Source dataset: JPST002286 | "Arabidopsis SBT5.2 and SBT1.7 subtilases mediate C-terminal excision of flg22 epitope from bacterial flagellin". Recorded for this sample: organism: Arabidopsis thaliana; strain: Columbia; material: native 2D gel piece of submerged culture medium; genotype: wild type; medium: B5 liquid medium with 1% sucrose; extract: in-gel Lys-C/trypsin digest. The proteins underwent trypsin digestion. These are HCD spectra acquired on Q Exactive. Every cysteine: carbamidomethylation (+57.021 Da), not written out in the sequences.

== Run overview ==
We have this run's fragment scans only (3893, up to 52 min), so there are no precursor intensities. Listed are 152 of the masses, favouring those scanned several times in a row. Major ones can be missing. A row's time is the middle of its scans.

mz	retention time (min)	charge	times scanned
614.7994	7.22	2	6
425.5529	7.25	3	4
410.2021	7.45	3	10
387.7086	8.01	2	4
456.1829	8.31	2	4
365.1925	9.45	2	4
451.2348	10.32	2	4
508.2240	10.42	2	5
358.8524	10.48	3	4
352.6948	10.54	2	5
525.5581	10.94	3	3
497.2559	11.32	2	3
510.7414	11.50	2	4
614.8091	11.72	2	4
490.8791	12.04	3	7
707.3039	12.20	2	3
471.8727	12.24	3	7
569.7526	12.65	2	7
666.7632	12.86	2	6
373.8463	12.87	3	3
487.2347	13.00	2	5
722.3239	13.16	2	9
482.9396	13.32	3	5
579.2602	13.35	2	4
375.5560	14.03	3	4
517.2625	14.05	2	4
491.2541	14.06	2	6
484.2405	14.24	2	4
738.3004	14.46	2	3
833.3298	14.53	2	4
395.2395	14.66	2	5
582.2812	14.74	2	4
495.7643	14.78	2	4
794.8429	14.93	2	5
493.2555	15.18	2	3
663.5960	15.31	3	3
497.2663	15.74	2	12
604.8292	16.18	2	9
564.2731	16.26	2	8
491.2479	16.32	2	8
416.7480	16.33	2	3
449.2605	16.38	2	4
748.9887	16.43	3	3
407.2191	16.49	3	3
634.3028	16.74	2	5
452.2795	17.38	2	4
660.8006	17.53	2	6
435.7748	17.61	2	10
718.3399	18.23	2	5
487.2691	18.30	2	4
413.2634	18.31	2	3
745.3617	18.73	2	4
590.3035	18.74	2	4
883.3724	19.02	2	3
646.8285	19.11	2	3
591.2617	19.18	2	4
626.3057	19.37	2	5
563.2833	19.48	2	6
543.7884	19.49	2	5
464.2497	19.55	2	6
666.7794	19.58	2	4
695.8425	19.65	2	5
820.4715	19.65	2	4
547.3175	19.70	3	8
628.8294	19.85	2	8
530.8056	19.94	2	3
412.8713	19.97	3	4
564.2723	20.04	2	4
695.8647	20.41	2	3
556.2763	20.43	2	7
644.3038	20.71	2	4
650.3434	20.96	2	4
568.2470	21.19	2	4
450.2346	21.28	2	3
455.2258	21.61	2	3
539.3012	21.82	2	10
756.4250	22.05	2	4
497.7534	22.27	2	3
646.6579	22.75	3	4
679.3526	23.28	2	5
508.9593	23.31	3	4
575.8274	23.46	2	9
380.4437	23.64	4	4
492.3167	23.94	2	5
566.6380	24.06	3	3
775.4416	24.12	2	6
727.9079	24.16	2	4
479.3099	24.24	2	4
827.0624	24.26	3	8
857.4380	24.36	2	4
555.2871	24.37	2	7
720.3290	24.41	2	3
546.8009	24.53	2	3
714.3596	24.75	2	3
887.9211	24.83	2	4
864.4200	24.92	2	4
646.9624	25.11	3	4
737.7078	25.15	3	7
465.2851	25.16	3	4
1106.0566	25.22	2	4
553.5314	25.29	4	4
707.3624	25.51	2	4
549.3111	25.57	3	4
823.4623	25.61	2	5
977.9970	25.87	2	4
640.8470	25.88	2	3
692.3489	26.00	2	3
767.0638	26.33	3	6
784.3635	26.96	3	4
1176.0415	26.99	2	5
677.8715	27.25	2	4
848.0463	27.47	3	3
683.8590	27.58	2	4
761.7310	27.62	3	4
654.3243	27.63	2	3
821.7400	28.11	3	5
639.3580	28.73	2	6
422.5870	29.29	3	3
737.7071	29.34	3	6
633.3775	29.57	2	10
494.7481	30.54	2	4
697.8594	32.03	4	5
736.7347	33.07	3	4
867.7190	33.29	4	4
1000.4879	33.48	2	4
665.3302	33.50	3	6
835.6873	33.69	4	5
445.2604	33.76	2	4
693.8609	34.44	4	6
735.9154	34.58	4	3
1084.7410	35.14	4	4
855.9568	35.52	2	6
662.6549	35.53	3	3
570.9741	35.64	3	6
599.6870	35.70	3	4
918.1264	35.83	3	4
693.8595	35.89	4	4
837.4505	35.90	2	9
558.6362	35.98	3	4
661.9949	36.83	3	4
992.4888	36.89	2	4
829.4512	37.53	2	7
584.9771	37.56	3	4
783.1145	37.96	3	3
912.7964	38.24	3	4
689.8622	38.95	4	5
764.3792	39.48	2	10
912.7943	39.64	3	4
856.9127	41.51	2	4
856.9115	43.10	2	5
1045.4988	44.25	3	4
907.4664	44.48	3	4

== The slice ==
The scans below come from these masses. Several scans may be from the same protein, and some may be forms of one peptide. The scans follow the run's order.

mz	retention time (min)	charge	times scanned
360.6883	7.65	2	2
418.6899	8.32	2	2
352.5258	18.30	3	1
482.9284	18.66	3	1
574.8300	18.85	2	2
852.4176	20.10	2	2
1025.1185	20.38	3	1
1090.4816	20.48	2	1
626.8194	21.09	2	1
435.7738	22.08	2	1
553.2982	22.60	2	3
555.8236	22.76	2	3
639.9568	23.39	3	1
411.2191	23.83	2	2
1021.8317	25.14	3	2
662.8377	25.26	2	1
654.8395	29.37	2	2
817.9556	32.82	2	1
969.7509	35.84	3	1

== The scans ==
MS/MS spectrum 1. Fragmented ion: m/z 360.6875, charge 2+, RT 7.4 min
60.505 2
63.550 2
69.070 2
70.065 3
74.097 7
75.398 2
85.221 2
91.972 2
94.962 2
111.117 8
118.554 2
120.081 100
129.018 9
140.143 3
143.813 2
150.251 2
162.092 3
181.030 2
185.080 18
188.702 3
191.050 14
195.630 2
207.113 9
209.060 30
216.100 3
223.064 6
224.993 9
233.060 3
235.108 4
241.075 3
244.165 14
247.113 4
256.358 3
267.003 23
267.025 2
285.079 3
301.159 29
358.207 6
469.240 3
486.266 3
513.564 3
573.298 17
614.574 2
Likeliest peptide: YAQPGGK - 85%
Protein: Zinc finger PHD-type domain-containing protein (AXX17_At4g10540, A0A178V0B6, Arabidopsis thaliana)
Ions assigned: 70.065 is immonium P, 207.113 is a_2+, 235.108 is b_2+, 358.207 is y_4+, 469.240 is y_5-NH3+, 486.266 is y_5+

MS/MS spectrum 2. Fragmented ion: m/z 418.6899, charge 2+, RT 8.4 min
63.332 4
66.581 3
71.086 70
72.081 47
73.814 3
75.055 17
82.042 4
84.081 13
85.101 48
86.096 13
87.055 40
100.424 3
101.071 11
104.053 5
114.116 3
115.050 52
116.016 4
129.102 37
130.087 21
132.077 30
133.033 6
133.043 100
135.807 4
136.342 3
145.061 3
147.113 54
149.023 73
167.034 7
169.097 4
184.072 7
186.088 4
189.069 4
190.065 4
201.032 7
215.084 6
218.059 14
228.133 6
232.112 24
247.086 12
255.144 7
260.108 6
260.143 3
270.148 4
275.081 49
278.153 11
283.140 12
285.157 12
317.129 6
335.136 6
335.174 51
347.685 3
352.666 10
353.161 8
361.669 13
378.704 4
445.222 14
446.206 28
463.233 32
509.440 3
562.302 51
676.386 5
Likeliest peptide: GGCVQGMK - 99%
Protein: Early nodulin-like protein 19 (ENODL19, Q9STZ8, Arabidopsis thaliana)
Ions assigned: 72.081 is immonium V, 84.081 is immonium K-NH3, 87.055 is a_2+, 101.071 is immonium Q, 104.053 is immonium M, 115.050 is b_2+, 129.102 is y_1-H2O+, 130.087 is y_1-NH3+, 133.043 is immonium C(cam), 147.113 is y_1+, 186.088 is internal QG, 189.069 is internal GM, 190.065 is internal GC-CO, 218.059 is internal GC, 228.133 is internal VQ, 232.112 is internal CV-CO, 247.086 is a_3+, 260.108 is internal CV, 260.143 is y_2-H2O+, 275.081 is b_3+, 278.153 is y_2+, 285.157 is internal VQG, 317.129 is internal GCV, 335.174 is y_3+, 353.161 is y_6-NH3++, 361.669 is y_6++, 445.222 is y_4-H2O+, 446.206 is y_4-NH3+, 463.233 is y_4+, 562.302 is y_5+

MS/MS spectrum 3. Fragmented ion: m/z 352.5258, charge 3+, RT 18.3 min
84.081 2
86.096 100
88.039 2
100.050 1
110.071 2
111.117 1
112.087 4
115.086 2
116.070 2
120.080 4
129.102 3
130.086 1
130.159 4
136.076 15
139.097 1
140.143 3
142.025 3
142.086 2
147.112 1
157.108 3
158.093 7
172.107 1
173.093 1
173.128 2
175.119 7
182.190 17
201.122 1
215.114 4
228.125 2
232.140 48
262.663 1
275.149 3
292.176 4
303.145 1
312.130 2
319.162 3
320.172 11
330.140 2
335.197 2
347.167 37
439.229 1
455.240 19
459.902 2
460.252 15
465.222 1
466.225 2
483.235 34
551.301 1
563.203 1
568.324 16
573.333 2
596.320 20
Likeliest peptide: RYYLLDGR - 99%
Protein: Early nodulin-like protein 19 (ENODL19, Q9STZ8, Arabidopsis thaliana)
Ions assigned: 86.096 is immonium L/I, 88.039 is immonium D, 112.087 is immonium R-NH3, 136.076 is immonium Y, 157.108 is y_1-H2O+, 158.093 is y_1-NH3+, 175.119 is y_1+, 215.114 is y_2-NH3+, 232.140 is y_2+, 292.176 is a_2+, 303.145 is b_2-NH3+, 320.172 is b_2+, 330.140 is y_3-NH3+, 347.167 is y_3+, 455.240 is a_3+, 460.252 is y_4+, 465.222 is b_3-H2O+, 483.235 is b_3+, 568.324 is a_4+, 573.333 is y_5+, 596.320 is b_4+

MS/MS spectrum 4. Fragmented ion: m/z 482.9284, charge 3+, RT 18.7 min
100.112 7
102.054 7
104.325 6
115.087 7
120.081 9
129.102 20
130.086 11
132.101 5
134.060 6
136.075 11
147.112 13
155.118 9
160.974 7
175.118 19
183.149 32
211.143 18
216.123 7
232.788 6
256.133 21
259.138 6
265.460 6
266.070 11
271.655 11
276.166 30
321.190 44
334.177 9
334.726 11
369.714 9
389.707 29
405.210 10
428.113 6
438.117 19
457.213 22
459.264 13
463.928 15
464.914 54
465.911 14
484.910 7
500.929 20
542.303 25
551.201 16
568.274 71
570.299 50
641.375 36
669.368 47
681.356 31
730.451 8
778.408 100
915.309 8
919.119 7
Likeliest peptide: GAGRDIVPLYETR - 99%
Protein: Early nodulin-like protein 19 (ENODL19, Q9STZ8, Arabidopsis thaliana)
Ions assigned: 102.054 is immonium E, 136.075 is immonium Y, 175.118 is y_1+, 183.149 is internal PL-CO, 211.143 is internal PL, 259.138 is y_2-NH3+, 276.166 is y_2+, 389.707 is y_6++, 405.210 is y_3+, 457.213 is b_5+, 542.303 is a_6+, 568.274 is y_4+, 570.299 is b_6+, 641.375 is a_7+, 669.368 is b_7+, 681.356 is y_5+, 778.408 is y_6+

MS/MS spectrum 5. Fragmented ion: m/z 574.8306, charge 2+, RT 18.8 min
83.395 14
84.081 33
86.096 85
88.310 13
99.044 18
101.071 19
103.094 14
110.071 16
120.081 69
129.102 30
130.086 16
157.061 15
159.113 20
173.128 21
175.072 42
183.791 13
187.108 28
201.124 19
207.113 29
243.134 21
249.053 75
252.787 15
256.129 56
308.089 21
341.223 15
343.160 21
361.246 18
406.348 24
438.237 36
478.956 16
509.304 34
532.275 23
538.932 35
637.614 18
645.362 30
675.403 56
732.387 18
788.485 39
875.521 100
Likeliest peptide: SSVSLVSQTLK - 99%
Protein: Putative aspartyl protease (Q8L9B3, Arabidopsis thaliana)
Ions assigned: 84.081 is immonium K-NH3, 86.096 is immonium L/I, 101.071 is immonium Q, 129.102 is y_1-H2O+, 130.086 is y_1-NH3+, 157.061 is b_2-H2O+, 175.072 is b_2+, 256.129 is b_3-H2O+, 343.160 is b_4-H2O+, 361.246 is y_3+, 675.403 is y_6+, 788.485 is y_7+, 875.521 is y_8+

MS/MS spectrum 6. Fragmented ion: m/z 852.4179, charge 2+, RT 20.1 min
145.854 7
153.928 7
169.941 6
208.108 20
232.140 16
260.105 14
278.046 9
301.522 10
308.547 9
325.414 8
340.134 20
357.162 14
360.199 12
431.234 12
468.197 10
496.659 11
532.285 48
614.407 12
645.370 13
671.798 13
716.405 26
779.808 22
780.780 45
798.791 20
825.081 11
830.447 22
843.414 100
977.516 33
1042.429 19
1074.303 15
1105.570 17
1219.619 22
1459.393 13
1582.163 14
Likeliest peptide: QPMQNQFNAITAQGR - 99%
Protein: Probable pectinesterase/pectinesterase inhibitor 41 (PME41, Q8RXK7, Arabidopsis thaliana)
Ions assigned: 208.108 is b_2-H2O+, 232.140 is y_2+, 260.105 is internal MQ, 340.134 is b_3-NH3+, 357.162 is b_3+, 360.199 is y_3+, 431.234 is y_4+, 532.285 is y_5+, 645.370 is y_6+, 716.405 is y_7+, 830.447 is y_8+, 843.414 is p-H2O++, 977.516 is y_9+, 1105.570 is y_10+, 1219.619 is y_11+

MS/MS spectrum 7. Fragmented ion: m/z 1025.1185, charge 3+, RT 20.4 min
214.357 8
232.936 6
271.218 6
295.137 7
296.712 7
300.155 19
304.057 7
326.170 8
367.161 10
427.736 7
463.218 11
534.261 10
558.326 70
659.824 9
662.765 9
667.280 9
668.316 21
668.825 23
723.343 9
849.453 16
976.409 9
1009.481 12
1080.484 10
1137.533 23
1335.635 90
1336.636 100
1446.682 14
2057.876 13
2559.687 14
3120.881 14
Likeliest peptide: AIDYACGNGADCTQIQPTGACYQPNTVK - 90%
Protein: PLASMODESMATA CALLOSE-BINDING PROTEIN 4 (PDCB4, Q93V72, Arabidopsis thaliana)
Ions assigned: 300.155 is b_3+, 463.218 is b_4+, 534.261 is b_5+, 558.326 is y_5+, 668.316 is y_12++, 723.343 is y_13-H2O++, 849.453 is y_7+, 1009.481 is y_8+, 1137.533 is y_10+, 1335.635 is y_12+, 1336.636 is y_12+ iso1, 1446.682 is y_13-NH3+

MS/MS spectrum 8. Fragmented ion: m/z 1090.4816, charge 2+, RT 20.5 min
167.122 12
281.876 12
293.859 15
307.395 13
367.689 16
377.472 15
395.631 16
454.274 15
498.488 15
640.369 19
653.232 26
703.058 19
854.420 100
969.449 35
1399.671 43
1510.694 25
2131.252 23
Likeliest peptide: SCYNQQGPLYDPSVSSSYK - 60%
Protein: Putative aspartyl protease (Q8L9B3, Arabidopsis thaliana), if the peptide is right
Ions assigned: 653.232 is b_5+, 854.420 is y_8+, 969.449 is y_9+, 1399.671 is y_13+, 1510.694 is y_14-NH3+

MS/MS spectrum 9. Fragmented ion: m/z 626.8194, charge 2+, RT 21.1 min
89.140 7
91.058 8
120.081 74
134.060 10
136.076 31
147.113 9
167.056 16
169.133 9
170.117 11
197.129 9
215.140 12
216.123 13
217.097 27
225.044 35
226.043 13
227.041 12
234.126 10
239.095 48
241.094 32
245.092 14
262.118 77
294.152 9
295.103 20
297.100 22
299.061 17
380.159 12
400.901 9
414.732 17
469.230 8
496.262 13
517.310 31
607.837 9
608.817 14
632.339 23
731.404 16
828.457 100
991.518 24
Likeliest peptide: FNYPVDSVGVR - 99%
Protein: Leucine-rich repeat receptor protein kinase HPCA1 (HPCA1, Q8GZ99, Arabidopsis thaliana)
Ions assigned: 120.081 is immonium F, 136.076 is immonium Y, 169.133 is internal PV-CO, 197.129 is internal PV, 234.126 is a_2+, 245.092 is b_2-NH3+, 262.118 is b_2+, 414.732 is y_8++, 496.262 is y_9++, 517.310 is y_5+, 632.339 is y_6+, 731.404 is y_7+, 828.457 is y_8+, 991.518 is y_9+

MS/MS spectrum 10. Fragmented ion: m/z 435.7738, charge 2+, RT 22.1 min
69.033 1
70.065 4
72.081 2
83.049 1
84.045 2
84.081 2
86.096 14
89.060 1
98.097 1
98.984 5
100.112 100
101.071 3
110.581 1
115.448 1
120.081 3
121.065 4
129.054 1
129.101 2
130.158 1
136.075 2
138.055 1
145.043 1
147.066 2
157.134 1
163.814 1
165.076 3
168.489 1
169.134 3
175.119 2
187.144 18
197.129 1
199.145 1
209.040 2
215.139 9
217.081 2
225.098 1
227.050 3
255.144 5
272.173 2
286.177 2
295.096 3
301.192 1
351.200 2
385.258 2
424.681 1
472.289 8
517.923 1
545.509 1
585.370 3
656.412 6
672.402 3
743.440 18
Likeliest peptide: TLAISLPR - 99%
Protein: Non-specific lipid transfer protein GPI-anchored 21 (LTPG21, Q1G2Y5, Arabidopsis thaliana)
Ions assigned: 70.065 is immonium P, 86.096 is immonium L/I, 175.119 is y_1+, 187.144 is a_2+, 197.129 is b_2-H2O+, 215.139 is b_2+, 255.144 is y_2-NH3+, 272.173 is y_2+, 286.177 is b_3+, 385.258 is y_3+, 472.289 is y_4+, 585.370 is y_5+, 656.412 is y_6+

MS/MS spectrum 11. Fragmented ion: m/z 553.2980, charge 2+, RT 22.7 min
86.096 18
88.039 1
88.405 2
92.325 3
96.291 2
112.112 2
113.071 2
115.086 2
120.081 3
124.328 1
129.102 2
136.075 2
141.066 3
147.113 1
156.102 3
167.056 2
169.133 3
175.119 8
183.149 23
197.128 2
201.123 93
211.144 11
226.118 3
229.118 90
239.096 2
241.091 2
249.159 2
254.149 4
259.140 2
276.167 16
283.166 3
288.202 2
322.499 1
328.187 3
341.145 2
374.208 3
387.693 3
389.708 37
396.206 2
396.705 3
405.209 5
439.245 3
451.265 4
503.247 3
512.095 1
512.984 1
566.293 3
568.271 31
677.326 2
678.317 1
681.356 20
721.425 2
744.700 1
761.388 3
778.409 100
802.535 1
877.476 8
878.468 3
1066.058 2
Against scan 4, the neutral mass is about 341.18 Da lighter. Shared peaks include scan 4's y_1+, y_2+, y_3+, y_4+, y_5+, y_6+ and y_6++. Moved by the same mass: scan 4's b_6+ to 229.118 (b_2+ here), b_7+ to 328.187 (b_3+ here).
Likeliest peptide: DIVPLYETR - 99%
Protein: Early nodulin-like protein 19 (ENODL19, Q9STZ8, Arabidopsis thaliana)
Ions assigned: 86.096 is immonium L/I, 88.039 is a_1+, 136.075 is immonium Y, 169.133 is internal VP-CO, 175.119 is y_1+, 183.149 is internal PL-CO, 197.128 is internal VP, 201.123 is a_2+, 211.144 is internal PL, 229.118 is b_2+, 259.140 is y_2-NH3+, 276.167 is y_2+, 328.187 is b_3+, 374.208 is internal PLY, 389.708 is y_6++, 405.209 is y_3+, 439.245 is y_7++, 503.247 is internal PLYE, 568.271 is y_4+, 681.356 is y_5+, 761.388 is y_6-NH3+, 778.409 is y_6+, 877.476 is y_7+

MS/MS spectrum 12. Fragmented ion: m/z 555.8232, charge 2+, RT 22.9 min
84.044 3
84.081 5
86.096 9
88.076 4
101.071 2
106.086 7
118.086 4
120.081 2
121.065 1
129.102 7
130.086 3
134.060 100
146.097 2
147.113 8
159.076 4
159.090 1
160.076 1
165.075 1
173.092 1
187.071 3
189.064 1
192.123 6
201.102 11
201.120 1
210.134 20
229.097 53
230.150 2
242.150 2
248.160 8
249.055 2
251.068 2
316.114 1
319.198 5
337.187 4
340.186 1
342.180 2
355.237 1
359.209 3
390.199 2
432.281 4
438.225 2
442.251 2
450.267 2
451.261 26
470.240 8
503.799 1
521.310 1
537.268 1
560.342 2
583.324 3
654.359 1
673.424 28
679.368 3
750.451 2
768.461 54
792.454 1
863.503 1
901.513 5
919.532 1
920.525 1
Likeliest peptide: no confident match

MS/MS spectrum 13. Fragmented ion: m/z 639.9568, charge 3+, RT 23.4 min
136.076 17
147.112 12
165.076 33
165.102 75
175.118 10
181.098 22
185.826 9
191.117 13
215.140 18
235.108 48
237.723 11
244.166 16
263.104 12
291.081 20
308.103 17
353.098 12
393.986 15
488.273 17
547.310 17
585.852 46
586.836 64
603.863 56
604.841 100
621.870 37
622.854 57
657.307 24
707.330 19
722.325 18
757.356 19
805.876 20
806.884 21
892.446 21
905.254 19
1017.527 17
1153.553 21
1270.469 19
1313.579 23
Likeliest peptide: unassigned

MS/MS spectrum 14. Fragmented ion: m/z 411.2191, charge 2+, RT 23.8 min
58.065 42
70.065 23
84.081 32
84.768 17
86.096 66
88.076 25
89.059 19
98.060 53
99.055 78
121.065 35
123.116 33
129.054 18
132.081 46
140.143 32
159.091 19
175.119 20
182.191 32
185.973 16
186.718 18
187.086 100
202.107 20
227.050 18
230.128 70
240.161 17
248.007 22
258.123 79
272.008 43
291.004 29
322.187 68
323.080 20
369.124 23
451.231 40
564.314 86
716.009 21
Likeliest peptide: no confident match

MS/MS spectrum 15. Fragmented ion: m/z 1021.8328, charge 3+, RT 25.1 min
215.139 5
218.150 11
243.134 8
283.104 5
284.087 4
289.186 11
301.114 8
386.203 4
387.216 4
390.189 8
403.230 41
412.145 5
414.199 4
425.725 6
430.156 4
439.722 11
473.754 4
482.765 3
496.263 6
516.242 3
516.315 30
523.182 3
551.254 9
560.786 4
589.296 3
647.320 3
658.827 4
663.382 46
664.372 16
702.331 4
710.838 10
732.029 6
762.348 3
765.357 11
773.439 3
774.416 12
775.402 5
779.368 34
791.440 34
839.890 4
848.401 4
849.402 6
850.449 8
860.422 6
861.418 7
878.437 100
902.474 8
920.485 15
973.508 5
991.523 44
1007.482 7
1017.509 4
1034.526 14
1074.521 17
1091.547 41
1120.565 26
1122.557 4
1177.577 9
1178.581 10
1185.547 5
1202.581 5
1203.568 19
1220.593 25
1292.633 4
Likeliest peptide: ITSAGM[Oxidation]YFLGFPVYRLDHTINSM[Oxidation]AQAK - 60%
Protein: Chaperone protein dnaJ 16 (ATJ16, Q8VXV4, Arabidopsis thaliana), if the peptide is right
Ions assigned: 215.139 is b_2+, 218.150 is y_2+, 439.722 is y_8++, 765.357 is y_7+, 860.422 is b_15++, 861.418 is y_8-NH3+, 878.437 is y_8+

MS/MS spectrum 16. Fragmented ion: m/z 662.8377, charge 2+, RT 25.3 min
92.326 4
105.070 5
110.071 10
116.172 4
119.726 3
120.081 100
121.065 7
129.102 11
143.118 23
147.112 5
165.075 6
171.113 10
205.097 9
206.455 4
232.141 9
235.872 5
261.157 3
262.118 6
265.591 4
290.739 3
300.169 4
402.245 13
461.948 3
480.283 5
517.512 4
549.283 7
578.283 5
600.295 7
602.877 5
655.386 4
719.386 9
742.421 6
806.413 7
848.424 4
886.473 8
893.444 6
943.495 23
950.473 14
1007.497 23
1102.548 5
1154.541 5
Likeliest peptide: GLFGGSSGLM[Oxidation]GLGR - 99%
Protein: Putative aspartyl protease (Q8L9B3, Arabidopsis thaliana)
Ions assigned: 120.081 is immonium F, 143.118 is a_2+, 171.113 is b_2+, 205.097 is internal FG, 232.141 is y_2+, 262.118 is internal FGG, 300.169 is b_3-H2O+, 402.245 is y_4+, 549.283 is y_5+, 655.386 is y_7-CH4SO+, 719.386 is y_7+, 742.421 is y_8-CH4SO+, 806.413 is y_8+, 886.473 is y_10-CH4SO+, 893.444 is y_9+, 943.495 is y_11-CH4SO+, 950.473 is y_10+, 1007.497 is y_11+, 1154.541 is y_12+

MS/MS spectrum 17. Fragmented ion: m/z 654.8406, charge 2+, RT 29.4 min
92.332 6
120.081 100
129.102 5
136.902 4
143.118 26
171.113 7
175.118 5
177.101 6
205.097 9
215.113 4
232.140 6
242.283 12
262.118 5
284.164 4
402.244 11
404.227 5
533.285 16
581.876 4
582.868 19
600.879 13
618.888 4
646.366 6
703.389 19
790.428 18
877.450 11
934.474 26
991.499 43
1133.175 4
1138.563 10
Compared with scan 16, the neutral mass is about 15.99 Da lighter. The peaks in common include scan 16's b_2+, y_2+ and y_4+. Shifted by that mass: scan 16's y_5+ to 533.285, y_7+ to 703.389, y_8+ to 790.428, y_9+ to 877.450, y_10+ to 934.474.
Likeliest peptide: GLFGGSSGLMGLGR - 99%
Protein: Putative aspartyl protease (Q8L9B3, Arabidopsis thaliana)
Ions assigned: 120.081 is immonium F, 143.118 is a_2+, 171.113 is b_2+, 175.118 is y_1+, 177.101 is internal FG-CO, 205.097 is internal FG, 215.113 is y_2-NH3+, 232.140 is y_2+, 262.118 is internal FGG, 402.244 is y_4+, 533.285 is y_5+, 646.366 is y_6+, 703.389 is y_7+, 790.428 is y_8+, 877.450 is y_9+, 934.474 is y_10+, 991.499 is y_11+, 1138.563 is y_12+

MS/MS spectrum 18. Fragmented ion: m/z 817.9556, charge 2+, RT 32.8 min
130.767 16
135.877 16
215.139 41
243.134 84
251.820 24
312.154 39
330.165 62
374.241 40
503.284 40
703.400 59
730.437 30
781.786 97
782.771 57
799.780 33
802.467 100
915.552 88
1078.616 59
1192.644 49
Likeliest peptide: LESLNYIVTVELGGK - 99%
Protein: Putative aspartyl protease (Q8L9B3, Arabidopsis thaliana)
Ions assigned: 215.139 is a_2+, 243.134 is b_2+, 312.154 is b_3-H2O+, 330.165 is b_3+, 374.241 is y_4+, 503.284 is y_5+, 703.400 is y_7+, 802.467 is y_8+, 915.552 is y_9+, 1078.616 is y_10+

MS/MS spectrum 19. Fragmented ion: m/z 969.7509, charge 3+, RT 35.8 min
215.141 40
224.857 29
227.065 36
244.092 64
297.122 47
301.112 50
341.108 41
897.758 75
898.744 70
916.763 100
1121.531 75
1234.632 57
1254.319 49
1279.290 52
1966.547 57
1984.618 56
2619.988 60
Likeliest peptide: DQGGCGSCWTFSTTGALEAAYHQAFGK - 60%
Protein: Thiol protease aleurain (ALEU, Q8H166, Arabidopsis thaliana), if the peptide is right
Ions assigned: 227.065 is b_2-NH3+, 244.092 is b_2+, 301.112 is b_3+, 341.108 is b_4-NH3+, 1121.531 is y_10+, 1234.632 is y_11+

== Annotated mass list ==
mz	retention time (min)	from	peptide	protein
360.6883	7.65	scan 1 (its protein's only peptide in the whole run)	YAQPGGK	Zinc finger PHD-type domain-containing protein (A0A178V0B6) (rests on one peptide)
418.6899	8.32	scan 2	GGCVQGMK	ENODL19
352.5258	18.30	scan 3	RYYLLDGR	ENODL19
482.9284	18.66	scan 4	GAGRDIVPLYETR	ENODL19
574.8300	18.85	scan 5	SSVSLVSQTLK	Putative aspartyl protease (Q8L9B3)
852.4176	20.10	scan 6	QPMQNQFNAITAQGR	PME41
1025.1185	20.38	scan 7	AIDYACGNGADCTQIQPTGACYQPNTVK	PDCB4
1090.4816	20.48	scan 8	SCYNQQGPLYDPSVSSSYK (uncertain)	Putative aspartyl protease (Q8L9B3), if the peptide is right
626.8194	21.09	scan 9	FNYPVDSVGVR	HPCA1
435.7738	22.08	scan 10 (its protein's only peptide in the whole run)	TLAISLPR	LTPG21 (rests on one peptide)
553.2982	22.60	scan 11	DIVPLYETR	ENODL19
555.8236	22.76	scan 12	unassigned	-
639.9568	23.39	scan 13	unassigned	-
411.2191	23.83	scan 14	unassigned	-
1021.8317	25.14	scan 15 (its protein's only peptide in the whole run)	ITSAGM[Oxidation]YFLGFPVYRLDHTINSM[Oxidation]AQAK (uncertain)	ATJ16, if the peptide is right (rests on one peptide)
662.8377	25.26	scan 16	GLFGGSSGLM[Oxidation]GLGR	Putative aspartyl protease (Q8L9B3)
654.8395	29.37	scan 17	GLFGGSSGLMGLGR	Putative aspartyl protease (Q8L9B3)
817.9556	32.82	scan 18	LESLNYIVTVELGGK	Putative aspartyl protease (Q8L9B3)
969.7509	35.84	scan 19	DQGGCGSCWTFSTTGALEAAYHQAFGK (uncertain)	ALEU, if the peptide is right

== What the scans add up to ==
- Scans 2, 3, 4 and 11: 4 peptides of Early nodulin-like protein 19 (ENODL19, Q9STZ8, Arabidopsis thaliana). These scans cover residues 92-120 of its 141 residues.
- Scans 5, 16, 17 and 18: 3 peptides of Putative aspartyl protease (Q8L9B3, Arabidopsis thaliana). These scans cover residues 130-144 and 258-282 of its 484 residues. Scan 8 may belong here too.